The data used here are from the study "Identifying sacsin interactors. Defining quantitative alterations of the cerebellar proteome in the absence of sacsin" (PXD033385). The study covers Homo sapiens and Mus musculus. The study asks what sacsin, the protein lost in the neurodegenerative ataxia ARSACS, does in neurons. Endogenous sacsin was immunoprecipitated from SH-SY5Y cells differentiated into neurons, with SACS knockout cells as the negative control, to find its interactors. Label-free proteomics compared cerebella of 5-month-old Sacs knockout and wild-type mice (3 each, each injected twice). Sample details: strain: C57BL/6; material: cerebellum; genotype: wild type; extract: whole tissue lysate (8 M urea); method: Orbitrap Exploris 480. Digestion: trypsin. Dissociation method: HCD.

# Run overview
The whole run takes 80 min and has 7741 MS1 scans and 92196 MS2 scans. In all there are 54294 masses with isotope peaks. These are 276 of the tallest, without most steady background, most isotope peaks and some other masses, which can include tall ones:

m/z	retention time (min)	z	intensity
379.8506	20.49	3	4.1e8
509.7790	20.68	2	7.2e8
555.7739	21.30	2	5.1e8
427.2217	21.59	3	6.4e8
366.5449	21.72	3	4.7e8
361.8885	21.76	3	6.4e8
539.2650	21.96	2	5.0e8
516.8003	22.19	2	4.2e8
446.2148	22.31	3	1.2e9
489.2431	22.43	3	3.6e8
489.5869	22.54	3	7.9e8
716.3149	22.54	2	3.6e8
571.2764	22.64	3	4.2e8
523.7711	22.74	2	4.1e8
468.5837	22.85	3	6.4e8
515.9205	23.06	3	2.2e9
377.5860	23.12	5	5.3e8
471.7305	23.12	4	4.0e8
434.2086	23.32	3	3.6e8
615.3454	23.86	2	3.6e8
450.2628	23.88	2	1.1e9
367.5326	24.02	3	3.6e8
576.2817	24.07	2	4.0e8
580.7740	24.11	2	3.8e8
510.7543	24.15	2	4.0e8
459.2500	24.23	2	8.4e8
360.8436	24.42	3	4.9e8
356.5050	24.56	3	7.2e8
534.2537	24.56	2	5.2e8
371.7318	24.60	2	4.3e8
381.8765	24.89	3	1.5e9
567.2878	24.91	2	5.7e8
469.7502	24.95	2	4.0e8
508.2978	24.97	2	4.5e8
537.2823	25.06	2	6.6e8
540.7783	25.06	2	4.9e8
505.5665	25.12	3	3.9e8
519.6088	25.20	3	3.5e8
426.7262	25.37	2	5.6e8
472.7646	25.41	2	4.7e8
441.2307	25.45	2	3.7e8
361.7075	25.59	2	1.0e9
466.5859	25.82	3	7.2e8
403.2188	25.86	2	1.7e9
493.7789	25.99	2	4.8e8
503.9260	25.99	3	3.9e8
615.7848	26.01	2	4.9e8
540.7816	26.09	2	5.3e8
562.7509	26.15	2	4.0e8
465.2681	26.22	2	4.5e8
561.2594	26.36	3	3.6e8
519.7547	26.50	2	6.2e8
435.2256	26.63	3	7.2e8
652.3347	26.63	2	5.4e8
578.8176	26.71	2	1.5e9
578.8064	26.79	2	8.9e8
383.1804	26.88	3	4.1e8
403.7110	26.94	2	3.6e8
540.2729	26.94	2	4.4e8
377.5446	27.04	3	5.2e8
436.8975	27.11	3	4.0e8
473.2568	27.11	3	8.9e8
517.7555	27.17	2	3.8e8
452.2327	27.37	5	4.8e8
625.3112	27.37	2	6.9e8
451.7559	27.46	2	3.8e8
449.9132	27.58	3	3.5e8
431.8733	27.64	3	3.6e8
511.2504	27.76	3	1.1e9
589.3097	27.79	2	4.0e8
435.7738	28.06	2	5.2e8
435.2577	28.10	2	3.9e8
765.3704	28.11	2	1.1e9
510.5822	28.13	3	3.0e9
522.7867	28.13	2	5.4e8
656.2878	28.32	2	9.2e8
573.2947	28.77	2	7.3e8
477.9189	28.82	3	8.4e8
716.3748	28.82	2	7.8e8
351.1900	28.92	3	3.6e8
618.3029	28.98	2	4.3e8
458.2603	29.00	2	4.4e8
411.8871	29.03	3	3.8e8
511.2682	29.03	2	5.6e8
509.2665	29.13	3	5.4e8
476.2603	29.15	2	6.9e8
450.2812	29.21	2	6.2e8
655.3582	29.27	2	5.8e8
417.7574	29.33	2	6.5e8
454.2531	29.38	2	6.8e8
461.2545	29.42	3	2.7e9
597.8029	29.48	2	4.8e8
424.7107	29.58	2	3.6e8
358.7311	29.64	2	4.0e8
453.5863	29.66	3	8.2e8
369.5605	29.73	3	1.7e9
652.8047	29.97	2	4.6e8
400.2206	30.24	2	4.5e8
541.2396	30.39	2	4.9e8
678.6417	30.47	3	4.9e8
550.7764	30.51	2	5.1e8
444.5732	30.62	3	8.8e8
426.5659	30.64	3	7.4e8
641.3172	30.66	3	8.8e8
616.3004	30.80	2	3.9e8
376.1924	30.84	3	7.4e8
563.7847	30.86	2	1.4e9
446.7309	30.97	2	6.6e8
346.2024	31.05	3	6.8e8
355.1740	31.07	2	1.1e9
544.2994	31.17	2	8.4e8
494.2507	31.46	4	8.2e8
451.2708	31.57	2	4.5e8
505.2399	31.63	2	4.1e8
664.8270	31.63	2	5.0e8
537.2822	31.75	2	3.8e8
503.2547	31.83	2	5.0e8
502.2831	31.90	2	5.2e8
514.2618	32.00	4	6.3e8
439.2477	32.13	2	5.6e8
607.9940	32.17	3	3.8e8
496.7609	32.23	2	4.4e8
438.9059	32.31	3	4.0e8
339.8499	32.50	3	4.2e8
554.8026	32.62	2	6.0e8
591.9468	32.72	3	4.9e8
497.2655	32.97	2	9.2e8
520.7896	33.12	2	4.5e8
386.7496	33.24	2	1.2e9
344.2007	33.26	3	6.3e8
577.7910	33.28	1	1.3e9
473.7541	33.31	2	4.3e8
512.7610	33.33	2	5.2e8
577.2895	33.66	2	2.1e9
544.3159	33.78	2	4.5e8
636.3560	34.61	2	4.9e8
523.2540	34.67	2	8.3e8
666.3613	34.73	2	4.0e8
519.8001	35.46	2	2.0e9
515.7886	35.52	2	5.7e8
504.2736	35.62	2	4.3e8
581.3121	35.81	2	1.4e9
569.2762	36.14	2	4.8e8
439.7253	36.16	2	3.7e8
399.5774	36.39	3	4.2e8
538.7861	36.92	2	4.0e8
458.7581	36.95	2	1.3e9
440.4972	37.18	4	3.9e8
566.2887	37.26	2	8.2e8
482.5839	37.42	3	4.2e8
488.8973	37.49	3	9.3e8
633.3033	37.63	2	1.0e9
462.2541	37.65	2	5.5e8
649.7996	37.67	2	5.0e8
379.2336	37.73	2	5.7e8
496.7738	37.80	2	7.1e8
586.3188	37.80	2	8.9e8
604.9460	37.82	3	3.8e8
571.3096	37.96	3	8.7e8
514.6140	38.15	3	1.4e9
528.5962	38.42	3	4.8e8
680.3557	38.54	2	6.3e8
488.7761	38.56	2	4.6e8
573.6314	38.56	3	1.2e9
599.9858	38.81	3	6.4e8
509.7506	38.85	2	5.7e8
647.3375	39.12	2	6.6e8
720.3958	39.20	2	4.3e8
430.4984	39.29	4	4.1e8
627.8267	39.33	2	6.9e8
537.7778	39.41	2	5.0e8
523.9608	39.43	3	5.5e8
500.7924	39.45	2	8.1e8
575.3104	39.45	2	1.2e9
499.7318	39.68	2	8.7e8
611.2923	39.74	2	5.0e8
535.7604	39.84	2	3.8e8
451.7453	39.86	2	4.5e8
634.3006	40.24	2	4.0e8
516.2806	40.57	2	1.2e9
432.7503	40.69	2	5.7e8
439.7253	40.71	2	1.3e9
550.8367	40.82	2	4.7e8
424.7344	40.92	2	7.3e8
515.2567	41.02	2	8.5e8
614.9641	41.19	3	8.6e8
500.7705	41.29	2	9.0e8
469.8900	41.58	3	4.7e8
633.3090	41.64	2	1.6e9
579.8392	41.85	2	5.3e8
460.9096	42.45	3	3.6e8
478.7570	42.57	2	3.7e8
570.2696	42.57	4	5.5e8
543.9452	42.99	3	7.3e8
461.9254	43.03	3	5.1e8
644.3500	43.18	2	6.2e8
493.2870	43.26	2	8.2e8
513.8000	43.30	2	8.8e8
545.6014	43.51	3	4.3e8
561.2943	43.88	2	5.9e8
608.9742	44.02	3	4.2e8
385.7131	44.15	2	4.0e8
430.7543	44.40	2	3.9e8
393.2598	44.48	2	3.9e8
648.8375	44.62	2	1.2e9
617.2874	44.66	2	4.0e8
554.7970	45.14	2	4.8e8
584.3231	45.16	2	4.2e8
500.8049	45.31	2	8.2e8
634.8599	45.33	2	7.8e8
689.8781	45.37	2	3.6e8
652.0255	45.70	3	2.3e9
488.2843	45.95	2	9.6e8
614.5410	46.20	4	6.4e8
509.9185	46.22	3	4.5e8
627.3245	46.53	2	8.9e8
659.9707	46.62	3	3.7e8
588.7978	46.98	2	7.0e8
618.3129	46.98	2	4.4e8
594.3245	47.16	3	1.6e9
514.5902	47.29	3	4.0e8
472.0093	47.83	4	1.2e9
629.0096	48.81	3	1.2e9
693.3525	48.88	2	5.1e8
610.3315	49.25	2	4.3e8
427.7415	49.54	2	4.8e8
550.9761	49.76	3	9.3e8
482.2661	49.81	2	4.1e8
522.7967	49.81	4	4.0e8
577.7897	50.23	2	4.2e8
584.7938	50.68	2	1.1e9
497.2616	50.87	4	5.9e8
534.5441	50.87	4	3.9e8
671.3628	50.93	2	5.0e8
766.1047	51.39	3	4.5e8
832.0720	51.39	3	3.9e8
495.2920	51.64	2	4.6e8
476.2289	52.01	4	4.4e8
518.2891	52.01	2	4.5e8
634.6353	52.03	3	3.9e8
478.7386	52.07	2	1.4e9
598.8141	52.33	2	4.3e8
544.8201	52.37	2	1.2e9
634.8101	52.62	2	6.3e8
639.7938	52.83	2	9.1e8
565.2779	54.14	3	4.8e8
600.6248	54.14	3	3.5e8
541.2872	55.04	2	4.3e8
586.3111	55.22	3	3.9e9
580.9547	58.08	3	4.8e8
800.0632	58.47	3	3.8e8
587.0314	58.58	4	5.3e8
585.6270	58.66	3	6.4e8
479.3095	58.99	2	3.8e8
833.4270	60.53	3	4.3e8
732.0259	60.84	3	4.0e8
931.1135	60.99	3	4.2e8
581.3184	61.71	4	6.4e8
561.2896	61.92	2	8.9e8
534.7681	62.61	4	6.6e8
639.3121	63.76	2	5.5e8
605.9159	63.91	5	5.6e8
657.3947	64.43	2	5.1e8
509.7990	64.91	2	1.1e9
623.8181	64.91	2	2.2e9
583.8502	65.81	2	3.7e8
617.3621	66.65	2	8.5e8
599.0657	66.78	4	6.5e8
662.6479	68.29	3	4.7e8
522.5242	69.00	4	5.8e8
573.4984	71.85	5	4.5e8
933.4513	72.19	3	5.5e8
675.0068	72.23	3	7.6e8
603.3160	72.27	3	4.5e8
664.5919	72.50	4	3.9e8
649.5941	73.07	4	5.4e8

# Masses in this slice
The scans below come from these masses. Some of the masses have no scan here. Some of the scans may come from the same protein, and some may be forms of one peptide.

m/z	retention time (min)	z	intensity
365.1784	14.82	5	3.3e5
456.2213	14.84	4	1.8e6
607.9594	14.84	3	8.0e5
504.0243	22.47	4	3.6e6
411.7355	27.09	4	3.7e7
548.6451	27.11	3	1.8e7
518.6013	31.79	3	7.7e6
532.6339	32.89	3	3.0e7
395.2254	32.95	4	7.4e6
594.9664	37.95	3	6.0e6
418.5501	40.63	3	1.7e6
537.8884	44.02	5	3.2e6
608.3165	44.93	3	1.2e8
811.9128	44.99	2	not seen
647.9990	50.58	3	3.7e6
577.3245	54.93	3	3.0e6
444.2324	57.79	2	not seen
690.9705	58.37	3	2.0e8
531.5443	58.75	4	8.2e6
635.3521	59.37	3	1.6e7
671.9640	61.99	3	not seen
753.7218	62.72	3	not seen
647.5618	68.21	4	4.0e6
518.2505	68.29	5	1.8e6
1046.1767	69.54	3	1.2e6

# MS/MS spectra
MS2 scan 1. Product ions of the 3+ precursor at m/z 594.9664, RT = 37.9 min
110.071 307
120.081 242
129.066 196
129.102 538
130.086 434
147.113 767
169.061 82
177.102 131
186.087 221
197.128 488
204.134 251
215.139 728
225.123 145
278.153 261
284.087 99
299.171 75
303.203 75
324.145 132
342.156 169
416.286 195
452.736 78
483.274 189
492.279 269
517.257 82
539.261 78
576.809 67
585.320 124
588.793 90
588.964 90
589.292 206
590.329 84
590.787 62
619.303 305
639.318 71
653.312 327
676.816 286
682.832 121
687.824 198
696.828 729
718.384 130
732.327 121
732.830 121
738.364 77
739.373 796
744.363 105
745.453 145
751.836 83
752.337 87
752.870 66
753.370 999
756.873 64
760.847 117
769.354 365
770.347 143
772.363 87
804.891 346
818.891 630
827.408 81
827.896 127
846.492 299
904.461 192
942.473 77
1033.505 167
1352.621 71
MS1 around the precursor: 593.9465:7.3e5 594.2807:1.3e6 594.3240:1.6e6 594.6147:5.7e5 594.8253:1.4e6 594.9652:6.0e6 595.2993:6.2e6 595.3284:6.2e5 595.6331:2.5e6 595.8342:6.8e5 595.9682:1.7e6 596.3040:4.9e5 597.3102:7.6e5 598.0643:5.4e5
What each peak is: 120.081 immonium F | 129.102 y(1)-18 | 130.086 y(1)-17 | 147.113 y(1) | 278.153 y(2) | 539.261 b(9)^2 | 588.793 b(10)^2 | 588.964 parent-18^3 | 589.292 parent-17^3 | 653.312 b(11)^2 | 687.824 b(12)-18^2 | 696.828 b(12)^2 | 744.363 b(13)-18^2 | 753.370 b(13)^2 | 756.873 y(13)^2 | 818.891 b(14)^2
Interpretation: NRFEGTRSEVESLMK [99%]
Protein: Rho GTPase-activating protein 26 (Arhgap26, Q6ZQ82)
Probably co-isolated: EIGQDGFEWQRTEGK (3+, m/z 593.95): 204.134 y(2) | 590.329 y(5) | 718.384 y(6) | 904.461 y(7) | 1033.505 y(8) | 1352.621 y(11)

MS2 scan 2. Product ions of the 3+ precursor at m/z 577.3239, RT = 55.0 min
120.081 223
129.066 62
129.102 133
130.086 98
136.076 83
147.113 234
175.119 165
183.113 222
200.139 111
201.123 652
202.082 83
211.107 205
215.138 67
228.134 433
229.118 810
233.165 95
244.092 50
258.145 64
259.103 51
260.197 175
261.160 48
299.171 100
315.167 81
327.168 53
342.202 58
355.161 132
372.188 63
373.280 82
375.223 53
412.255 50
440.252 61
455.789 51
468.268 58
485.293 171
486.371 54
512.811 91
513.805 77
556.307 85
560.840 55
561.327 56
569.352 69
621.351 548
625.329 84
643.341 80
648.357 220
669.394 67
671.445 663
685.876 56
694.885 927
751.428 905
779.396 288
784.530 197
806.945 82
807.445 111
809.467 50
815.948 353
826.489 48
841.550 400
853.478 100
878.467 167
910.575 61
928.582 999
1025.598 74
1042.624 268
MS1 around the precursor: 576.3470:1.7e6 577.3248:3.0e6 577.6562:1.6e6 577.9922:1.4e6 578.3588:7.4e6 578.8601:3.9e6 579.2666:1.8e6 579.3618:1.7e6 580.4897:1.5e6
What each peak is: 120.081 immonium F | 175.119 y(1) | 201.123 a(2) | 211.107 b(2)-18 | 229.118 b(2) | 233.165 int IF-28 | 261.160 int IF | 342.202 b(3) | 468.268 y(4)-17 | 485.293 y(4) | 513.805 y(9)^2 | 621.351 y(11)^2 | 685.876 y(12)-18^2 | 694.885 y(12)^2 | 751.428 y(13)^2 | 806.945 y(14)-18^2 | 807.445 y(14)-18^2+i | 809.467 y(7)-17 | 815.948 y(14)^2 | 826.489 y(7)
Interpretation: VEIFSQSLLVEPGRR [99%]
Protein: Microtubule-associated protein (Mapt, A2A5Y6)

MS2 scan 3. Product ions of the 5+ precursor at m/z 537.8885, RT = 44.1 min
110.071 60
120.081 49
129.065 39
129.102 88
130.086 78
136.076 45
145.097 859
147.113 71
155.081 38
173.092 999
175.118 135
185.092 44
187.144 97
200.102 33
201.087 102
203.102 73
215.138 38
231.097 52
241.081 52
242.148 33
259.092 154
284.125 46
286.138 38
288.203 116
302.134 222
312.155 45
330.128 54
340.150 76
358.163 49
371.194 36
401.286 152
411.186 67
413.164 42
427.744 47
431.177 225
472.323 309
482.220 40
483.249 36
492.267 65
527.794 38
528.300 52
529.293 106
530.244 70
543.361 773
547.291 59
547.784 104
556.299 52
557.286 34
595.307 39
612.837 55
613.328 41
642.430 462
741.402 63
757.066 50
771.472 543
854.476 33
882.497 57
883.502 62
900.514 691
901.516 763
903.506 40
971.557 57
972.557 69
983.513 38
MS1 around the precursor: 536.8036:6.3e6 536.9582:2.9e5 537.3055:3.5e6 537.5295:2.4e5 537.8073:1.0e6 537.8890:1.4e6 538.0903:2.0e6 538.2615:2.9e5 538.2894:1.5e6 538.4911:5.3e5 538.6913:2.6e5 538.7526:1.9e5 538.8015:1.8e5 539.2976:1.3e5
What each peak is: 110.071 immonium H | 129.102 y(1)-18 | 130.086 y(1)-17 | 147.113 y(1) | 185.092 b(2)-18 | 203.102 b(2) | 286.138 b(3)-18 | 371.194 y(9)^3 | 427.744 y(7)^2 | 492.267 y(8)^2 | 547.291 y(9)-18^2 | 547.784 y(9)-17^2 | 556.299 y(9)^2 | 612.837 y(10)^2 | 613.328 y(15)^3 | 741.402 y(6) | 757.066 y(19)^3 | 854.476 y(7) | 983.513 y(8)
Interpretation: TTTLTTTQRELSQLQELSNHQKK [90%]
Protein: Kinesin heavy chain isoform 5C (Kif5c, P28738)
Probably co-isolated: TAEEVAALIR (2+, m/z 536.80): 173.092 b(2) | 175.118 y(1) | 288.203 y(2) | 302.134 b(3) | 401.286 y(3) | 431.177 b(4) | 472.323 y(4) | 530.244 b(5) | 543.361 y(5) | 642.430 y(6) | 771.472 y(7) | 900.514 y(8)

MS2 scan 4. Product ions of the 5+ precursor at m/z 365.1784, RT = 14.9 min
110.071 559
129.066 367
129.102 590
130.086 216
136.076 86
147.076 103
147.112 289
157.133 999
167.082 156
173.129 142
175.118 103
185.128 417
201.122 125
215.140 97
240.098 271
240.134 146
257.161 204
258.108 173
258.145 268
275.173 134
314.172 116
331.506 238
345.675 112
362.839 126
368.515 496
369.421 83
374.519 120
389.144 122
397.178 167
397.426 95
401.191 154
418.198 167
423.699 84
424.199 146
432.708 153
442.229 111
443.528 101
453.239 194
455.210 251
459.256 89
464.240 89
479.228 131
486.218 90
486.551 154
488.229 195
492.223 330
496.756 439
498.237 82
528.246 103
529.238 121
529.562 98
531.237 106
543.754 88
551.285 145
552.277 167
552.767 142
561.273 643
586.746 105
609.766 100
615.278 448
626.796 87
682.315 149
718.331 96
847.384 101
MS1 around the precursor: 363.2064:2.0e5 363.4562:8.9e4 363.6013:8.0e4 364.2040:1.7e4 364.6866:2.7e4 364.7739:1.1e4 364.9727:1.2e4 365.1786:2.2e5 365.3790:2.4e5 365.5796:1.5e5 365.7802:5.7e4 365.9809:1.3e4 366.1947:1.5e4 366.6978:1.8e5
What each peak is: 110.071 immonium H | 129.102 y(1)-18 | 130.086 y(1)-17 | 147.112 y(1) | 157.133 a(2) | 185.128 b(2) | 240.098 int EQ-18 | 257.161 y(2)-18 | 258.108 int EQ | 258.145 y(2)-17 | 275.173 y(2) | 314.172 b(3) | 331.506 y(8)^3 | 374.519 y(9)^3 | 418.198 y(10)^3 | 442.229 b(4) | 453.239 y(7)^2 | 496.756 y(8)^2 | 552.277 b(5)-18 | 552.767 y(9)-17^2 | 561.273 y(9)^2 | 626.796 y(10)^2 | 682.315 y(11)-17^2
Interpretation: ALEQQMESHREAHQK [99%]
Protein: Kinesin heavy chain isoform 5C (Kif5c, P28738)

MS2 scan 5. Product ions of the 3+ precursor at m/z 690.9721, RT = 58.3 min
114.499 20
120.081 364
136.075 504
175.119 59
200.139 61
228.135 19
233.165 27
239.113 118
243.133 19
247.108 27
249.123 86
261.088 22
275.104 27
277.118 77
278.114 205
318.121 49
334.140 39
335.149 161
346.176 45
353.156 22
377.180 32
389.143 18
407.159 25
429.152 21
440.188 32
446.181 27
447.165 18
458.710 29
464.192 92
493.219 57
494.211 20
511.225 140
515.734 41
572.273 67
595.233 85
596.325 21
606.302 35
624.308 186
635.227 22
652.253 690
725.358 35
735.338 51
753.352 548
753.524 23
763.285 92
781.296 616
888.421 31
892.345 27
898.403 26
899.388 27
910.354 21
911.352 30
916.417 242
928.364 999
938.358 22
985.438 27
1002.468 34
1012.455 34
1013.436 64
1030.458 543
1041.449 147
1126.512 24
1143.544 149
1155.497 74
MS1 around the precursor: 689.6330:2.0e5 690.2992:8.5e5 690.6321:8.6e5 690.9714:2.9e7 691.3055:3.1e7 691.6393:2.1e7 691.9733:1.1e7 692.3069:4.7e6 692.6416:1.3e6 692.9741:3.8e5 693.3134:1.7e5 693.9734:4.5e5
What each peak is: 120.081 immonium F | 136.075 immonium Y | 175.119 y(1) | 200.139 int NI-28 | 228.135 int NI | 239.113 b(2) | 243.133 int LE | 247.108 b(5)-18^2 | 249.123 int FE-28 | 261.088 int ME | 277.118 int FE | 278.114 int YN | 318.121 y(2)-17 | 334.140 int FEG | 335.149 y(2) | 353.156 b(3) | 377.180 b(7)^2 | 389.143 int EYN-18 | 407.159 int EYN | 440.188 b(4) | 446.181 y(3)-18 | 447.165 y(3)-17 | 458.710 b(8)^2 | 464.192 y(3) | 493.219 b(5)-18 | 511.225 b(5) | 515.734 b(9)^2 | 572.273 b(10)^2 | 595.233 y(4) | 606.302 b(6)-18 | 624.308 b(6) | 635.227 y(5)-17 | 652.253 y(5) | 725.358 a(7) | 735.338 b(7)-18 | 753.352 b(7) | 763.285 y(6)-18 | 781.296 y(6) | 888.421 a(8) | 898.403 b(8)-18 | 899.388 b(8)-17 | 910.354 y(7)-18 | 916.417 b(8) | 928.364 y(7) | 985.438 y(16)^2 | 1002.468 a(9) | 1012.455 b(9)-18 | 1013.436 b(9)-17 | 1030.458 b(9) | 1041.449 y(8) | 1126.512 b(10)-17 | 1143.544 b(10) | 1155.497 y(9)
Interpretation: THNSALEYNIFEGMEC[Carbamidomethyl]R [99%]
Protein: Dihydropyrimidinase-related protein 2 (Dpysl2, O08553)

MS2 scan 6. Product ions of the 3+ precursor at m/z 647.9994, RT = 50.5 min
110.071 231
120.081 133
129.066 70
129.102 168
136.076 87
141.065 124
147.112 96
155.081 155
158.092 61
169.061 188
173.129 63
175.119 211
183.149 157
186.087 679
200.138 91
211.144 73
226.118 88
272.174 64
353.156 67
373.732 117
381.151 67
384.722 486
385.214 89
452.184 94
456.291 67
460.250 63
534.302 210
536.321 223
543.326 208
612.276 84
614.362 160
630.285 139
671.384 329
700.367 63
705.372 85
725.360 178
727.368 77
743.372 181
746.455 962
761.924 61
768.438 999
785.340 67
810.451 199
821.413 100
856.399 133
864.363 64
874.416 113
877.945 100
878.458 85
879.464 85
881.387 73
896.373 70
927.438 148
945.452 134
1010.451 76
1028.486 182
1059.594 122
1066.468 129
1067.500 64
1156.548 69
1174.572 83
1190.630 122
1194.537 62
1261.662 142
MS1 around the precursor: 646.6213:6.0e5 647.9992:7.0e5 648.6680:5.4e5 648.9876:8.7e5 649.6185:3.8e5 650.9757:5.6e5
What each peak is: 110.071 immonium H | 129.066 int GA | 136.076 immonium Y | 155.081 int PG | 158.092 y(1)-17 | 175.119 y(1) | 183.149 int LP-28 | 211.144 int LP | 226.118 int QP | 272.174 y(2) | 384.722 y(8)^2 | 456.291 y(4) | 543.326 y(5) | 612.276 b(5)-18 | 614.362 y(6) | 630.285 b(5) | 671.384 y(7) | 725.360 b(6)-18 | 743.372 b(6) | 768.438 y(8) | 856.399 b(7)-18 | 874.416 b(7) | 879.464 y(9)-17 | 927.438 b(8)-18 | 945.452 b(8) | 1028.486 b(9)-18 | 1156.548 b(10)-18 | 1174.572 b(10)
Interpretation: ESIYHIMATQPGASALPR [99%]
Protein: Pleckstrin homology domain-containing family D member 1 (Plekhd1, B2RPU2)

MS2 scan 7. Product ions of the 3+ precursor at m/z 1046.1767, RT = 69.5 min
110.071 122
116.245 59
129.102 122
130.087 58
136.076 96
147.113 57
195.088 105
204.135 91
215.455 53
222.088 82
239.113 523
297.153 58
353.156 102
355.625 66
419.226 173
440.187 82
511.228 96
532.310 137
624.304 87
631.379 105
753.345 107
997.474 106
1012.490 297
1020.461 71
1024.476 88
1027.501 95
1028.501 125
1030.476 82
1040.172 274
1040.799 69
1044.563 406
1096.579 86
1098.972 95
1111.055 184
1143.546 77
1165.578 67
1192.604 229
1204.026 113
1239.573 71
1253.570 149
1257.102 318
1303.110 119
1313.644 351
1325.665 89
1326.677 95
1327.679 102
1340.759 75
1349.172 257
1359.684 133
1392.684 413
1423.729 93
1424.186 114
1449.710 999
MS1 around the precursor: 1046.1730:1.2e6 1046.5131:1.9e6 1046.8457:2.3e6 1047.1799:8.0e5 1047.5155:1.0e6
Relative to scan 5, the neutral mass is about 1065.61 Da heavier. The peaks in common include that scan's b(2), b(3), b(4), b(5), b(6), b(7), b(9) and b(10).
What each peak is: 110.071 immonium H | 129.102 y(1)-18 | 130.087 y(1)-17 | 136.076 immonium Y | 147.113 y(1) | 204.135 y(2) | 239.113 b(2) | 353.156 b(3) | 419.226 y(4) | 440.187 b(4) | 511.228 b(5) | 532.310 y(5) | 624.304 b(6) | 631.379 y(6) | 753.345 b(7) | 1012.490 y(27)^3 | 1030.476 b(9) | 1040.172 parent-18^3 | 1098.972 b(19)^2 | 1111.055 y(20)^2 | 1143.546 b(10) | 1192.604 y(21)^2 | 1204.026 b(21)^2 | 1253.570 b(22)^2 | 1257.102 y(22)^2 | 1303.110 b(23)^2 | 1313.644 y(23)^2 | 1349.172 y(24)^2 | 1392.684 y(25)^2 | 1449.710 y(26)^2
Interpretation: THNSALEYNIFEGMEC[Carbamidomethyl]RGSPLVVISQGK [99%]
Protein: Dihydropyrimidinase-related protein 2 (Dpysl2, O08553)

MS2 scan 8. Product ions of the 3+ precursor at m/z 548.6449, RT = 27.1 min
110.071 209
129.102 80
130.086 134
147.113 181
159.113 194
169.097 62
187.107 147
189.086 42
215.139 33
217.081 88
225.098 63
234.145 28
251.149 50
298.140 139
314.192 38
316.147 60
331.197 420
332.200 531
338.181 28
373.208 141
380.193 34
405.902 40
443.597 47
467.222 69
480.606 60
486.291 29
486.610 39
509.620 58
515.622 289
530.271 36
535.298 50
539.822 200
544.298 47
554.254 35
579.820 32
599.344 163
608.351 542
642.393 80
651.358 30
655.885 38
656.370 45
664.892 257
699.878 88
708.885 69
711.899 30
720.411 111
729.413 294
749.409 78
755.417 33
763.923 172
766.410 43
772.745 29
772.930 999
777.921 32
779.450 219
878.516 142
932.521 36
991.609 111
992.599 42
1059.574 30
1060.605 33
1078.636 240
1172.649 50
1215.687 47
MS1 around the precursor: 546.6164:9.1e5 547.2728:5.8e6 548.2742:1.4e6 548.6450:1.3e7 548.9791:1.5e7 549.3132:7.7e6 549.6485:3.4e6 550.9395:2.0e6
What each peak is: 110.071 immonium H | 129.102 y(1)-18 | 130.086 y(1)-17 | 147.113 y(1) | 159.113 a(2) | 169.097 b(2)-18 | 187.107 b(2) | 189.086 int SE-28 | 217.081 int SE | 225.098 int HS | 251.149 int IH | 298.140 b(3)-18 | 316.147 b(3) | 338.181 int IHS | 373.208 y(3) | 380.193 int EIH | 443.597 y(11)^3 | 467.222 int SEIH | 486.291 y(4) | 486.610 y(12)^3 | 515.622 y(13)^3 | 539.822 y(9)^2 | 579.820 b(10)^2 | 599.344 y(10)-18^2 | 608.351 y(10)^2 | 642.393 y(5) | 655.885 y(11)-18^2 | 656.370 y(11)-17^2 | 664.892 y(11)^2 | 720.411 y(12)-18^2 | 729.413 y(12)^2 | 749.409 b(13)^2 | 763.923 y(13)-18^2 | 766.410 b(7) | 772.930 y(13)^2 | 779.450 y(6) | 878.516 y(7) | 991.609 y(8) | 1078.636 y(9) | 1215.687 y(10)
Interpretation: VSEIHSLVHRLPEK [99%]
Protein: Rho GTPase-activating protein 26 (Arhgap26, Q6ZQ82)

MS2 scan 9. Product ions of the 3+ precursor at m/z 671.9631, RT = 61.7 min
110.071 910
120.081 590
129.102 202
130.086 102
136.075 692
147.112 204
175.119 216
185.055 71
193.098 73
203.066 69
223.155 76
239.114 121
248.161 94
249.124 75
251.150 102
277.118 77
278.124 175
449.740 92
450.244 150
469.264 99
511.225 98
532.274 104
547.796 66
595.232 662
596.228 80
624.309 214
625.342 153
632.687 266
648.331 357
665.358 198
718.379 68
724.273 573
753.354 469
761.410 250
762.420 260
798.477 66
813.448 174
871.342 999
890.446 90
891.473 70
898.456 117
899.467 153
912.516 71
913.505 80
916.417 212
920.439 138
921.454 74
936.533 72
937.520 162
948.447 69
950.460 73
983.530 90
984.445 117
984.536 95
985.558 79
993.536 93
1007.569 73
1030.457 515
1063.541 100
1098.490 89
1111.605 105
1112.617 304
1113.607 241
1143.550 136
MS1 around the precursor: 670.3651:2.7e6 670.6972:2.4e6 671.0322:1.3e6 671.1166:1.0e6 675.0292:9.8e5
Relative to scan 5, the neutral mass is about 57.03 Da lighter. Shared peaks include that scan's b(2), b(5), b(6), b(7), b(8), b(9), b(10) and y(1). Shifted by that mass: scan 5's y(2) to 278.124, y(5) to 595.232, y(6) to 724.273, y(7) to 871.342.
What each peak is: 110.071 immonium H | 120.081 immonium F | 136.075 immonium Y | 175.119 y(1) | 239.114 b(2) | 249.124 int FE-28 | 277.118 int FE | 278.124 y(2) | 511.225 b(5) | 595.232 y(5) | 624.309 b(6) | 724.273 y(6) | 753.354 b(7) | 871.342 y(7) | 916.417 b(8) | 1030.457 b(9) | 1143.550 b(10)
Interpretation: THNSALEYNIFEGMECR [99%]
Protein: Dihydropyrimidinase-related protein 2 (Dpysl2, O08553)

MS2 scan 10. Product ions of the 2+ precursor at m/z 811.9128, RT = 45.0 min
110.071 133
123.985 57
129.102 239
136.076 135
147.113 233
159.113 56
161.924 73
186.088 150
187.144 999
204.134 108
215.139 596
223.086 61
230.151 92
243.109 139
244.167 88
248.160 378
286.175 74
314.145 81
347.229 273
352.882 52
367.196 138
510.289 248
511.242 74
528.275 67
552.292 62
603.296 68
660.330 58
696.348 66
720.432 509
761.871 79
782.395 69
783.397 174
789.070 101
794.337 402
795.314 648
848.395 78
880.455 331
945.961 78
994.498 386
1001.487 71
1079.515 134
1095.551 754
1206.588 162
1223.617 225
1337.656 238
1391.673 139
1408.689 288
What each peak is: 129.102 y(1)-18 | 136.076 immonium Y | 147.113 y(1) | 186.088 int AN | 187.144 a(2) | 215.139 b(2) | 230.151 y(2)-18 | 243.109 int NQ | 248.160 y(2) | 286.175 b(3) | 314.145 int ANQ | 347.229 y(3) | 510.289 y(4) | 511.242 b(5)-17 | 528.275 b(5) | 603.296 y(10)-18^2 | 660.330 y(11)-18^2 | 696.348 y(12)-17^2 | 720.432 y(6) | 880.455 y(7) | 994.498 y(8) | 1095.551 y(9) | 1206.588 y(10)-17 | 1223.617 y(10) | 1337.656 y(11) | 1391.673 y(12)-17 | 1408.689 y(12)
Interpretation: TIANQTNC[Carbamidomethyl]PLYVTK [99%]
Protein: Dihydropyrimidinase-related protein 2 (Dpysl2, O08553)

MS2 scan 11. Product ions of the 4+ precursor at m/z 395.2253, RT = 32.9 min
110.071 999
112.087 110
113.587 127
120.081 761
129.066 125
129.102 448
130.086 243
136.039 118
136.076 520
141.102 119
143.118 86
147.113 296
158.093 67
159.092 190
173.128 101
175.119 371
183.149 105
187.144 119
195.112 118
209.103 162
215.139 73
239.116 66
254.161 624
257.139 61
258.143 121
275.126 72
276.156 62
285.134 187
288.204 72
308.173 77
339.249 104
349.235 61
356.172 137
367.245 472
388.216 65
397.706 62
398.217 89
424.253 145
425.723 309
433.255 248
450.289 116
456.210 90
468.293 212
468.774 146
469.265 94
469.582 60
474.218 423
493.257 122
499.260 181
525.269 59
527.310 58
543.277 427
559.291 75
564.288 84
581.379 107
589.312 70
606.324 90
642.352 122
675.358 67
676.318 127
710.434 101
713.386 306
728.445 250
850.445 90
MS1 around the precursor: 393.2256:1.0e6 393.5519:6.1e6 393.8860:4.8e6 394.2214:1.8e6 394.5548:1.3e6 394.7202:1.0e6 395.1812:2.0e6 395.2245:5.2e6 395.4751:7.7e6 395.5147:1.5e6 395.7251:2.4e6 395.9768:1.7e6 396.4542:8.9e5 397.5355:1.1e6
What each peak is: 110.071 immonium H | 112.087 immonium R-17 | 120.081 immonium F | 129.102 y(1)-18 | 130.086 y(1)-17 | 147.113 y(1) | 175.119 b(3)-18^2 | 187.144 int LT-28 | 209.103 int HA | 215.139 int LT | 254.161 b(2) | 257.139 int FH-28 | 258.143 y(2)-18 | 276.156 y(2) | 285.134 int FH | 308.173 int HAV | 339.249 a(3) | 349.235 b(3)-18 | 356.172 int FHA | 367.245 b(3) | 398.217 int LFH | 424.253 b(7)-18^2 | 425.723 y(8)^2 | 433.255 b(7)^2 | 468.293 b(4) | 468.774 b(8)^2 | 499.260 y(9)^2 | 525.269 y(5)-18 | 543.277 y(5) | 581.379 b(5) | 606.324 y(11)^2 | 642.352 y(6) | 710.434 b(6)-18 | 713.386 y(7) | 728.445 b(6) | 850.445 y(8)
Interpretation: RPLTLFHAVPST[Dehydrated]EK [55%] or RPLTLFHAVPS[Dehydrated]TEK [30%]
Localization is not certain.
Protein: Rho GTPase-activating protein 26 (Arhgap26, Q6ZQ82)

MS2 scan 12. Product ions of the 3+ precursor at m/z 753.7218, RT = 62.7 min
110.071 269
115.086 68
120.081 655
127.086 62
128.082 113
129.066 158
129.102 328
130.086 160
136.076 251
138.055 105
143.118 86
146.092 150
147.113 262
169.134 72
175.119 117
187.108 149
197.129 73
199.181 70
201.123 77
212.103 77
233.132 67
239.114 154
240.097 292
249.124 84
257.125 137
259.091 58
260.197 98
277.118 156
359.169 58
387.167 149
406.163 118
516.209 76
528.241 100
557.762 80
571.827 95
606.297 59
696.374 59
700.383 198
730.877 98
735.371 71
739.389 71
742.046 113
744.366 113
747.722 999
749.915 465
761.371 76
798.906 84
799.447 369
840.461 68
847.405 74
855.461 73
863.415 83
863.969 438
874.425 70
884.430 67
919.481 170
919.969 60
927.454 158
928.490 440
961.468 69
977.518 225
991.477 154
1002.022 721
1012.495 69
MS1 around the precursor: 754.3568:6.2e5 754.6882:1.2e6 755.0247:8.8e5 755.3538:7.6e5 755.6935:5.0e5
What each peak is: 120.081 immonium F | 129.102 y(1)-18 | 130.086 y(1)-17 | 147.113 y(1) | 239.114 b(2)-18 | 240.097 b(2)-17 | 249.124 int FE-28 | 257.125 b(2) | 259.091 int EE | 260.197 y(2) | 277.118 int FE | 387.167 b(3)-17 | 406.163 int FEE | 516.209 b(4)-17 | 571.827 y(9)^2 | 700.383 y(11)^2 | 747.722 parent-18^3 | 749.915 y(12)^2 | 798.906 b(13)-18^2 | 799.447 y(13)^2 | 855.461 y(7)-18 | 863.415 b(14)-17^2 | 863.969 y(14)^2 | 919.481 y(15)-18^2 | 919.969 y(15)-17^2 | 927.454 b(15)-18^2 | 928.490 y(15)^2 | 991.477 b(16)-18^2 | 1002.022 y(16)^2
Interpretation: QQFEEVVQELRVEQEQIK [99%]
Protein: Pleckstrin homology domain-containing family D member 1 (Plekhd1, B2RPU2)

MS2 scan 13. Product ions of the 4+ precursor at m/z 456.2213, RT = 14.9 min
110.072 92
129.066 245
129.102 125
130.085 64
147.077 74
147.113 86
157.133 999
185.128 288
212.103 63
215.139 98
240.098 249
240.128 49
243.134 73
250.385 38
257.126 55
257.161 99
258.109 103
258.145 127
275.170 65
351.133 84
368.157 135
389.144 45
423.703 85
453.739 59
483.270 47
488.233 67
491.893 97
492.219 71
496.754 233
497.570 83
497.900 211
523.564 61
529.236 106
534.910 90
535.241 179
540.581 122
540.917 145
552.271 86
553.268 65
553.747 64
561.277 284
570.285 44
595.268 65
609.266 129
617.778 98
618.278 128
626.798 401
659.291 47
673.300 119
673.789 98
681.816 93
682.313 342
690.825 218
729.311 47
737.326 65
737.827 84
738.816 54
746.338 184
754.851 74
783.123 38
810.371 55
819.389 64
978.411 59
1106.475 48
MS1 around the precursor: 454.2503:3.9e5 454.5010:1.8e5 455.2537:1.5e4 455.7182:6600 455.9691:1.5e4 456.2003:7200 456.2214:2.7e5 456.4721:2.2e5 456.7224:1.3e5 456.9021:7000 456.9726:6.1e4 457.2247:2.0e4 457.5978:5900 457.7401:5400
The same neutral mass as scan 4, at another charge and at about the same time. The peaks in common include scan 4's b(2), y(1), y(2), y(8)^2, y(9)^2 and y(10)^2.
What each peak is: 110.072 immonium H | 129.102 y(1)-18 | 130.085 y(1)-17 | 147.113 y(1) | 157.133 a(2) | 185.128 b(2) | 215.139 int LE-28 | 240.098 int EQ-18 | 243.134 int LE | 257.126 int QQ | 257.161 y(2)-18 | 258.109 int EQ | 258.145 y(2)-17 | 275.170 y(2) | 483.270 y(4) | 488.233 y(8)-17^2 | 496.754 y(8)^2 | 552.271 b(5)-18 | 553.268 b(5)-17 | 561.277 y(9)^2 | 570.285 b(5) | 618.278 y(10)-17^2 | 626.798 y(10)^2 | 681.816 y(11)-18^2 | 682.313 y(11)-17^2 | 690.825 y(11)^2 | 746.338 y(12)-17^2 | 754.851 y(12)^2 | 810.371 y(13)-18^2 | 819.389 y(13)^2
Interpretation: ALEQQMESHREAHQK [99%]
Protein: Kinesin heavy chain isoform 5C (Kif5c, P28738)

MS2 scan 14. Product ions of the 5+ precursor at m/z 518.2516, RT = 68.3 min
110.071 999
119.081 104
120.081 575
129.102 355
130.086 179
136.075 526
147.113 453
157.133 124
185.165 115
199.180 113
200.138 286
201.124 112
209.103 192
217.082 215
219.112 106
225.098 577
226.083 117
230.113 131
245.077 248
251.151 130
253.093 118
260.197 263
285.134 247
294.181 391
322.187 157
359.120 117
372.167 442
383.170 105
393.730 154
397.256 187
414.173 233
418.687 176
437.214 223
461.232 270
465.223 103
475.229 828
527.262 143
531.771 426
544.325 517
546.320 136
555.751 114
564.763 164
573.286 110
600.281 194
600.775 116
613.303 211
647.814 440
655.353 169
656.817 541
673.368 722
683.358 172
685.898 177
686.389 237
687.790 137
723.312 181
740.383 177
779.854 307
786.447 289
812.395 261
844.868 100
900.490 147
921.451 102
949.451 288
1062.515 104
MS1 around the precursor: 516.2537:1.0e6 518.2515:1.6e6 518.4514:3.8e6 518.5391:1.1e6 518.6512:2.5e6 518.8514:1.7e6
What each peak is: 110.071 immonium H | 120.081 immonium F | 129.102 y(1)-18 | 130.086 y(1)-17 | 136.075 immonium Y | 147.113 y(1) | 157.133 a(2) | 209.103 int AH | 217.082 int DE-28 | 219.112 b(4)^2 | 225.098 int HD-28 | 245.077 int DE | 251.151 int HI | 253.093 int HD | 260.197 y(2) | 285.134 int FH | 322.187 b(3) | 359.120 int DEN | 393.730 y(6)^2 | 397.256 y(3) | 437.214 b(4) | 475.229 b(8)^2 | 527.262 int LEFH | 531.771 b(9)^2 | 544.325 y(4) | 613.303 b(10)^2 | 647.814 b(11)-18^2 | 655.353 y(5)-18 | 656.817 b(11)^2 | 673.368 y(5) | 779.854 b(13)^2 | 786.447 y(6) | 812.395 b(7) | 900.490 y(7) | 949.451 b(8)
Interpretation: IAHDIFDHIYSMDENLEFHIK [99%]
Protein: Kinesin heavy chain isoform 5C (Kif5c, P28738)

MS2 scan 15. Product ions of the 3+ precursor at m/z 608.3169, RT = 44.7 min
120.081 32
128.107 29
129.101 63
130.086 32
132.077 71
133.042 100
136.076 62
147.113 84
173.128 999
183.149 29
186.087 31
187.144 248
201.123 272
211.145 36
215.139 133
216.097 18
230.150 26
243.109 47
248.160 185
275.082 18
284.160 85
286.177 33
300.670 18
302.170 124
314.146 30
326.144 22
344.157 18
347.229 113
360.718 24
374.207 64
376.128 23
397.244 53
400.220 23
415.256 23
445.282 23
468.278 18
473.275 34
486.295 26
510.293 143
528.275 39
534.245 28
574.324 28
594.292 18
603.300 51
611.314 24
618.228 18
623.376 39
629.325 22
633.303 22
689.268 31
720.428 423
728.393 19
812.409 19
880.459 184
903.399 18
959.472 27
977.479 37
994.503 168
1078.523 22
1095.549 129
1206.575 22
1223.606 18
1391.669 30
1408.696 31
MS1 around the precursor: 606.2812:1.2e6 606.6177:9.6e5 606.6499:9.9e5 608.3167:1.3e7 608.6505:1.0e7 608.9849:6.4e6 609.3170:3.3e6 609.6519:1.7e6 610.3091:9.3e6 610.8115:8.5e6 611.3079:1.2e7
Against scan 10, this peptide measures about 200.12 Da heavier. The peaks in common include scan 10's y(3), y(4), y(6), y(7), y(8), y(9), y(10) and y(12). Moved by the same mass: that scan's b(2) to 415.256 (b(4) here), b(3) to 486.295 (b(5) here), b(5) to 728.393 (b(7) here).
What each peak is: 129.101 y(1)-18 | 130.086 y(1)-17 | 133.042 immonium C(cam) | 136.076 immonium Y | 147.113 y(1) | 173.128 a(2) | 183.149 int PL-28 | 186.087 int AN | 187.144 int IT-28 | 201.123 b(2) | 211.145 int PL | 215.139 int IT | 216.097 int TN | 230.150 y(2)-18 | 243.109 int NQ | 248.160 y(2) | 275.082 int NC[Carbamidomethyl] | 284.160 b(3)-18 | 286.177 int TIA | 302.170 b(3) | 314.146 int ANQ | 326.144 int NQT-18 | 344.157 int NQT | 347.229 y(3) | 360.718 y(6)^2 | 374.207 int PLY | 376.128 int TNC[Carbamidomethyl] | 397.244 b(4)-18 | 400.220 int TIAN | 415.256 b(4) | 468.278 b(5)-18 | 473.275 int PLYV | 486.295 b(5) | 510.293 y(4) | 574.324 int PLYVT | 603.300 y(10)-18^2 | 623.376 y(5) | 720.428 y(6) | 728.393 b(7) | 812.409 b(8)-17 | 880.459 y(7) | 977.479 y(8)-17 | 994.503 y(8) | 1078.523 y(9)-17 | 1095.549 y(9) | 1206.575 y(10)-17 | 1223.606 y(10) | 1391.669 y(12)-17 | 1408.696 y(12)
Interpretation: SITIANQTNC[Carbamidomethyl]PLYVTK [99%]
Protein: Dihydropyrimidinase-related protein 2 (Dpysl2, O08553)

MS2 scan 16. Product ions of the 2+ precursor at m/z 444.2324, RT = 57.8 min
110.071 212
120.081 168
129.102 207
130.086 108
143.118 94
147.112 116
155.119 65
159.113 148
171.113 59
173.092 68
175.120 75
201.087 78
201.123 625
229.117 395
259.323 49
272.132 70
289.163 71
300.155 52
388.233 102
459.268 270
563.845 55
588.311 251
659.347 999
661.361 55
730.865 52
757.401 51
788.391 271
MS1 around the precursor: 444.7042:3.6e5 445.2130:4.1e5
What each peak is: 143.118 int AV-28 | 171.113 int AV | 173.092 int EA-28 | 175.120 y(1) | 201.087 int EA | 201.123 a(2) | 229.117 b(2) | 272.132 y(2)-17 | 289.163 y(2) | 300.155 b(3) | 388.233 y(3) | 459.268 y(4) | 588.311 y(5) | 659.347 y(6) | 788.391 y(7)
Interpretation: VEAEAVNR [99%]
Protein: Dihydropyrimidinase-related protein 2 (Dpysl2, O08553)

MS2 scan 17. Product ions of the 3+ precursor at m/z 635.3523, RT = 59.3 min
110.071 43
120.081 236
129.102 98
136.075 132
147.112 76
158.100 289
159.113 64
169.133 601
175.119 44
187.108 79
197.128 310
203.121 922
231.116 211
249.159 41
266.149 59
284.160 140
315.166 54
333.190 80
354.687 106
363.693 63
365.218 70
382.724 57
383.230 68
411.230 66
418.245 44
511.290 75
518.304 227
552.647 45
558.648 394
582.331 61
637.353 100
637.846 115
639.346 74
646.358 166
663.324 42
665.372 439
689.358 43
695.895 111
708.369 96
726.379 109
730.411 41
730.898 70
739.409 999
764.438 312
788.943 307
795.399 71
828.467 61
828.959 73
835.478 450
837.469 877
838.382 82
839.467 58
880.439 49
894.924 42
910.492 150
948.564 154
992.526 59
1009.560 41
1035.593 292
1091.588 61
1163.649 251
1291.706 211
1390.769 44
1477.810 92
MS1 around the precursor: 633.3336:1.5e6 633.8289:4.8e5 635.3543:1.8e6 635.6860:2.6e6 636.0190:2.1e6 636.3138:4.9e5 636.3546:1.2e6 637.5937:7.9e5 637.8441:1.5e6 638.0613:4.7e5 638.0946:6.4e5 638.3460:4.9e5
What each peak is: 120.081 immonium F | 129.102 y(1)-18 | 147.112 y(1) | 159.113 int VS-28 | 169.133 int VP-28 | 187.108 int VS | 197.128 int VP | 203.121 a(2) | 231.116 b(2) | 266.149 int PVS-18 | 284.160 int PVS | 315.166 int SVQ | 333.190 y(5)^2 | 382.724 y(6)^2 | 383.230 int VPVS | 418.245 y(7)^2 | 511.290 int PVSVQ | 518.304 y(4) | 558.648 y(15)^3 | 582.331 y(10)^2 | 637.353 y(11)-18^2 | 637.846 y(11)-17^2 | 639.346 int PVSVQQ | 646.358 y(11)^2 | 665.372 y(5) | 695.895 y(12)^2 | 730.898 y(13)-17^2 | 739.409 y(13)^2 | 764.438 y(6) | 788.943 y(14)^2 | 828.467 y(15)-18^2 | 828.959 y(15)-17^2 | 835.478 y(7) | 837.469 y(15)^2 | 948.564 y(8) | 1035.593 y(9) | 1163.649 y(10) | 1291.706 y(11) | 1390.769 y(12) | 1477.810 y(13)
Interpretation: MVPVSVQQSLAVFSQRK [99%]
Protein: Programmed cell death 6-interacting protein (Pdcd6ip, Q9WU78)

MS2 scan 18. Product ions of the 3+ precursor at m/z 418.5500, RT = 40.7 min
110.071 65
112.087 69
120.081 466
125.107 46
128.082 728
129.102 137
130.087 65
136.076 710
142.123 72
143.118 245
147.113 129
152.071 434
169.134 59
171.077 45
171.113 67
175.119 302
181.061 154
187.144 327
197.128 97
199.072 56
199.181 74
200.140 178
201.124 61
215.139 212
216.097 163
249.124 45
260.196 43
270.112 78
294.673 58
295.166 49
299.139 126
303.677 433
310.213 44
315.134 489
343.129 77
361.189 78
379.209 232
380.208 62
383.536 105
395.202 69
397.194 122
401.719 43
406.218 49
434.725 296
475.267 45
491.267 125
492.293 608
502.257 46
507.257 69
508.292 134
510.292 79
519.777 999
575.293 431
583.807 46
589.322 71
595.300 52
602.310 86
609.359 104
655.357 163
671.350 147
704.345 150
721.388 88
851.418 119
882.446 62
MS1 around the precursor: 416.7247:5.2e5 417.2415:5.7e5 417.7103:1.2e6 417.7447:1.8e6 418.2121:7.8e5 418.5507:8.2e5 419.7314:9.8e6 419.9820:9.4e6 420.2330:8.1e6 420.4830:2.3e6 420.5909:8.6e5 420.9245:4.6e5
What each peak is: 112.087 immonium R-17 | 120.081 immonium F | 175.119 y(1) | 199.072 b(2)-17 | 216.097 b(2) | 295.166 y(4)-17^2 | 303.677 y(4)^2 | 361.189 y(5)^2 | 434.725 y(6)^2 | 491.267 y(7)^2 | 519.777 y(8)^2 | 575.293 y(9)-17^2 | 583.807 y(9)^2 | 589.322 y(4)-17 | 704.345 y(5)-17 | 851.418 y(6)-17
Interpretation: SQGLFDQFRR [99%]
Protein: Biorientation of chromosomes in cell division protein 1-like 1 (Bod1l, E9Q6J5) (or a close relative)

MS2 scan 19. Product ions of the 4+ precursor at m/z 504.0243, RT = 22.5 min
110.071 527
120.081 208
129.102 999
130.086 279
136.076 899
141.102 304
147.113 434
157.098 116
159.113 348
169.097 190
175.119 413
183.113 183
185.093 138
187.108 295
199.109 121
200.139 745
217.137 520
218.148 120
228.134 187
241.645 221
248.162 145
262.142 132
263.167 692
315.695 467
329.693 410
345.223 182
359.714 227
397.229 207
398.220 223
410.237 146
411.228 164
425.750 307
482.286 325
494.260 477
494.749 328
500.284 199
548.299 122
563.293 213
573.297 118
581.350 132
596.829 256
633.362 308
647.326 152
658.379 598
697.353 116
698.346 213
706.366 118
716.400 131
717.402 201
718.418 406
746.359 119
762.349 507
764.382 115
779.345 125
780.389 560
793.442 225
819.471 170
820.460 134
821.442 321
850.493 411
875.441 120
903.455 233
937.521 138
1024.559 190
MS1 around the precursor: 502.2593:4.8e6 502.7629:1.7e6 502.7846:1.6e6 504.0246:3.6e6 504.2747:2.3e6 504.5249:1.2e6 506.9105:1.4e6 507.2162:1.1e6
What each peak is: 110.071 immonium H | 136.076 immonium Y | 175.119 y(1) | 241.645 y(4)^2 | 329.693 b(6)^2 | 345.223 y(3) | 398.220 y(12)^3 | 411.228 b(7)^2 | 425.750 y(8)^2 | 482.286 y(4) | 548.299 y(11)^2 | 573.297 b(11)-18^2 | 581.350 y(5) | 596.829 y(12)^2 | 658.379 b(6) | 793.442 a(7) | 821.442 b(7) | 850.493 y(8) | 937.521 y(9) | 1024.559 y(10)
Interpretation: PIRPGHYPASSPTAVHAVR [99%]
Protein: Kinesin heavy chain isoform 5C (Kif5c, P28738)

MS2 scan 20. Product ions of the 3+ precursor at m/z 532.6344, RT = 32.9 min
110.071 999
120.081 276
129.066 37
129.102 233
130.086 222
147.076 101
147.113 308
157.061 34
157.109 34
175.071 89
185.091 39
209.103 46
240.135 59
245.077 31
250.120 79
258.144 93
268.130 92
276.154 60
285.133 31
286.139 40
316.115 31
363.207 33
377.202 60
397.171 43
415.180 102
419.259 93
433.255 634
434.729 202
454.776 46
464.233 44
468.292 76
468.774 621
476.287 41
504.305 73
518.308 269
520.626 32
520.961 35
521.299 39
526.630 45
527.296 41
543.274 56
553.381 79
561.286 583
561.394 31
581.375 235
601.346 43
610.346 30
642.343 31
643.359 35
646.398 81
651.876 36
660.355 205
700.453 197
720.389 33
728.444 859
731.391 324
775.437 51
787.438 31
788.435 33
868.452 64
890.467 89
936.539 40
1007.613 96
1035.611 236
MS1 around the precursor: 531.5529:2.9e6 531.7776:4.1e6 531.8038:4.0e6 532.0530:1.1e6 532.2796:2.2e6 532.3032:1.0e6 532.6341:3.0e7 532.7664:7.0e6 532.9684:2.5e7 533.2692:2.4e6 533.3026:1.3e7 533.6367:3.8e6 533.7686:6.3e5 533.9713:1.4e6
What each peak is: 110.071 immonium H | 120.081 immonium F | 129.102 y(1)-18 | 130.086 y(1)-17 | 147.113 y(1) | 185.091 int PS | 209.103 int HA | 258.144 y(2)-18 | 268.130 int PST-18 | 276.154 y(2) | 285.133 int FH | 286.139 int PST | 377.202 y(3) | 415.180 int PSTE | 433.255 b(7)^2 | 434.729 y(8)^2 | 464.233 y(4) | 468.292 b(4) | 468.774 b(8)^2 | 518.308 b(9)^2 | 526.630 parent-18^3 | 543.274 y(5)-18 | 553.381 a(5) | 561.286 y(5) | 581.375 b(5) | 601.346 b(11)-18^2 | 610.346 b(11)^2 | 642.343 y(6)-18 | 660.355 y(6) | 700.453 a(6) | 728.444 b(6) | 731.391 y(7) | 868.452 y(8) | 936.539 b(8) | 1007.613 a(9) | 1035.611 b(9)
Interpretation: RPLTLFHAVPSTEK [99%]
Protein: Rho GTPase-activating protein 26 (Arhgap26, Q6ZQ82)

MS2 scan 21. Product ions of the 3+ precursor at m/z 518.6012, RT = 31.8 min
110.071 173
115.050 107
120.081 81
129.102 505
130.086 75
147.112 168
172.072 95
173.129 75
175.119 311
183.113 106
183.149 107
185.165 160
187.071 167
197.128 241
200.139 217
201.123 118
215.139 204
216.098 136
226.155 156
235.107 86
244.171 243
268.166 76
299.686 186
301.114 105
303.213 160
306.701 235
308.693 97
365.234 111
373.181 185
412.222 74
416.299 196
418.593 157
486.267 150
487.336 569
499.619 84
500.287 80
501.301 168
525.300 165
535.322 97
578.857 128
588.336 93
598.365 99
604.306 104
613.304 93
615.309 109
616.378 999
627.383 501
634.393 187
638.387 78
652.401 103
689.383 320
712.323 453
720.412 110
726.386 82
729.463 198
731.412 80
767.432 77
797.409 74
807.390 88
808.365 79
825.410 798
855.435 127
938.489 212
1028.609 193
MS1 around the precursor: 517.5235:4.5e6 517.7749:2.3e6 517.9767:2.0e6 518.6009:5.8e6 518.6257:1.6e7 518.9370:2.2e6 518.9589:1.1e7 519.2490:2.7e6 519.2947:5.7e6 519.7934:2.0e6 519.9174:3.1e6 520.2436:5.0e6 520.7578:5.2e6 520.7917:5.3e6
What each peak is: 110.071 immonium H | 129.102 y(1)-18 | 130.086 y(1)-17 | 147.112 y(1) | 215.139 a(2) | 604.306 y(10)-17^2 | 613.304 y(5) | 726.386 y(6) | 855.435 y(7)
Interpretation: ELSQLQELSNHQK [90%]
Protein: Kinesin heavy chain isoform 5C (Kif5c, P28738)
Probably co-isolated: GGGEPKGELLEAIKR (3+, m/z 518.63): 115.050 b(2) | 172.072 b(3) | 175.119 y(1) | 301.114 b(4) | 303.213 y(2) | 416.299 y(3) | 487.336 y(4) | 616.378 y(5) | 712.323 b(8) | 729.463 y(6) | 825.410 b(9) | 938.489 b(10) | 1028.609 y(9)

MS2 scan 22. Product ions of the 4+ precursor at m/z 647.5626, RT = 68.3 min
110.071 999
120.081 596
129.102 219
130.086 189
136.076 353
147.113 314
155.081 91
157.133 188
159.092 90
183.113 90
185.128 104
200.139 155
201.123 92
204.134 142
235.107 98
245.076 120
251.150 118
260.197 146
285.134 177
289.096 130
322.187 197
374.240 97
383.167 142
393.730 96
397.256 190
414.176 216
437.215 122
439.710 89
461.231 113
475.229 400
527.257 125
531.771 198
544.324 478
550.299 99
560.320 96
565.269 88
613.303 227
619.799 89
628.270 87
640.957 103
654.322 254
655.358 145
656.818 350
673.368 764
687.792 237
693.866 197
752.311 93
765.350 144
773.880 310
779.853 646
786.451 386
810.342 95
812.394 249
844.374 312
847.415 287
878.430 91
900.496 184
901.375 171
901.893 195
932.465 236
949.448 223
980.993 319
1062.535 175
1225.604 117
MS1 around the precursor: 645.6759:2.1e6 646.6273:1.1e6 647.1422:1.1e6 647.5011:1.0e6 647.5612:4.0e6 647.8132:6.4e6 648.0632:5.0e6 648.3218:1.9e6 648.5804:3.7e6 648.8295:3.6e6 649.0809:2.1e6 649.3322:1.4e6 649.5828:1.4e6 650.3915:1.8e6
The same neutral mass as scan 14, at another charge and at about the same time. Recurring here: that scan's y(1), y(2), y(3), y(4), y(5), y(6), y(6)^2 and y(7).
What each peak is: 110.071 immonium H | 120.081 immonium F | 129.102 y(1)-18 | 130.086 y(1)-17 | 136.076 immonium Y | 147.113 y(1) | 157.133 a(2) | 185.128 b(2) | 245.076 int DE | 251.150 int HI | 260.197 y(2) | 285.134 int FH | 322.187 b(3) | 393.730 y(6)^2 | 397.256 y(3) | 414.176 int EFH | 437.215 b(4) | 475.229 b(8)^2 | 527.257 int LEFH | 531.771 b(9)^2 | 544.324 y(4) | 550.299 b(5) | 613.303 b(10)^2 | 655.358 y(5)-18 | 656.818 b(11)^2 | 673.368 y(5) | 779.853 b(13)^2 | 786.451 y(6) | 812.394 b(7) | 844.374 b(14)^2 | 900.496 y(7) | 949.448 b(8) | 1062.535 b(9) | 1225.604 b(10)
Interpretation: IAHDIFDHIYSMDENLEFHIK [99%]
Protein: Kinesin heavy chain isoform 5C (Kif5c, P28738)

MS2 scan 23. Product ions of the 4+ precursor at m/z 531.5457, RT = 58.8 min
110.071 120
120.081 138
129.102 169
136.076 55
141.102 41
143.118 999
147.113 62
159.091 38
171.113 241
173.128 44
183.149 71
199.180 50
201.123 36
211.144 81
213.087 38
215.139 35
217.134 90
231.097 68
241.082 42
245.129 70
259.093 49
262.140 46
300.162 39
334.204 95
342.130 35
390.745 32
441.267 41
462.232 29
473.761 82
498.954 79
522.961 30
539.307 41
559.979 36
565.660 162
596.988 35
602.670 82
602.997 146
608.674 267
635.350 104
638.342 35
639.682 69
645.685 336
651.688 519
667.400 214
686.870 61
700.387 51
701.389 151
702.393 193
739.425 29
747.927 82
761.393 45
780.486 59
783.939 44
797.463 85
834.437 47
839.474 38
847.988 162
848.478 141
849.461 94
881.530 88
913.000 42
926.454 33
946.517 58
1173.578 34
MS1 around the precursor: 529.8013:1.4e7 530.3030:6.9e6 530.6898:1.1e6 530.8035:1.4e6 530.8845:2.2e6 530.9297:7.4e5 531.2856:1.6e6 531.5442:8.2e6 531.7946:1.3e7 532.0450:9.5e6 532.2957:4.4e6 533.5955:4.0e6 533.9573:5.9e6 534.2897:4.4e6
What each peak is: 110.071 immonium H | 129.102 y(1)-18 | 143.118 a(2) | 147.113 y(1) | 171.113 b(2) | 173.128 int TV-28 | 201.123 int TV | 213.087 int ET-18 | 215.139 int TL | 231.097 int ET | 241.082 int EE-18 | 259.093 int EE | 334.204 y(5)^2 | 390.745 y(6)^2 | 441.267 y(7)^2 | 498.954 y(12)^3 | 565.660 y(14)^3 | 608.674 y(15)^3 | 651.688 y(16)^3 | 667.400 y(5) | 747.927 y(12)^2 | 780.486 y(6) | 797.463 y(13)^2 | 839.474 y(14)-17^2 | 847.988 y(14)^2 | 881.530 y(7)
Interpretation: GLEETVSRELQTLHNLRK [99%]
Protein: Kinesin heavy chain isoform 5C (Kif5c, P28738)

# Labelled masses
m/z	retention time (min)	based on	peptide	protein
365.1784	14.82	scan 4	ALEQQMESHREAHQK	Kif5c
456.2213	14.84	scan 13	ALEQQMESHREAHQK	Kif5c
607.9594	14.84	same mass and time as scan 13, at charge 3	ALEQQMESHREAHQK	Kif5c
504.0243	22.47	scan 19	PIRPGHYPASSPTAVHAVR	Kif5c
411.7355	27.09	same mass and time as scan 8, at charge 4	VSEIHSLVHRLPEK	Arhgap26
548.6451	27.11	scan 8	VSEIHSLVHRLPEK	Arhgap26
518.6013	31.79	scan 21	ELSQLQELSNHQK	Kif5c
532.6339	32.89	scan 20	RPLTLFHAVPSTEK	Arhgap26
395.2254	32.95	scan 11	RPLTLFHAVPST[Dehydrated]EK (site uncertain)	Arhgap26
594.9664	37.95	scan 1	NRFEGTRSEVESLMK	Arhgap26
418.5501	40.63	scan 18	SQGLFDQFRR	Bod1l (or a close relative)
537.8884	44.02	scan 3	TTTLTTTQRELSQLQELSNHQKK	Kif5c
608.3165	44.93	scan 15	SITIANQTNC[Carbamidomethyl]PLYVTK	Dpysl2
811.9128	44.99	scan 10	TIANQTNC[Carbamidomethyl]PLYVTK	Dpysl2
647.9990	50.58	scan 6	ESIYHIMATQPGASALPR	Plekhd1
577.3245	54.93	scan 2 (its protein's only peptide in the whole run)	VEIFSQSLLVEPGRR	Mapt (rests on one peptide)
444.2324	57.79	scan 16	VEAEAVNR	Dpysl2
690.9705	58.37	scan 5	THNSALEYNIFEGMEC[Carbamidomethyl]R	Dpysl2
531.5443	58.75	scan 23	GLEETVSRELQTLHNLRK	Kif5c
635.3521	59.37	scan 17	MVPVSVQQSLAVFSQRK	Pdcd6ip
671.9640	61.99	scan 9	THNSALEYNIFEGMECR	Dpysl2
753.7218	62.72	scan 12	QQFEEVVQELRVEQEQIK	Plekhd1
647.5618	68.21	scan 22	IAHDIFDHIYSMDENLEFHIK	Kif5c
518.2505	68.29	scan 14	IAHDIFDHIYSMDENLEFHIK	Kif5c
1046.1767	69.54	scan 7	THNSALEYNIFEGMEC[Carbamidomethyl]RGSPLVVISQGK	Dpysl2

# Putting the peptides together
- Scans 1, 8, 11 and 20: 3 peptides of Rho GTPase-activating protein 26 (Arhgap26, Q6ZQ82). These scans cover residues 237-251, 486-499 and 599-612 of its 814 residues.
- Scans 3, 4, 13, 14, 19, 21, 22 and 23: 6 peptides of Kinesin heavy chain isoform 5C (Kif5c, P28738). These scans cover residues 112-132, 522-544, 701-715, 785-802 and 924-942 of its 956 residues.
- Scans 5, 7, 9, 10, 15 and 16: 5 peptides of Dihydropyrimidinase-related protein 2 (Dpysl2, O08553). These scans cover residues 231-254 and 424-451 of its 572 residues.
- Scans 6 and 12: 2 peptides of Pleckstrin homology domain-containing family D member 1 (Plekhd1, B2RPU2). These scans cover residues 199-216 and 485-502 of its 505 residues.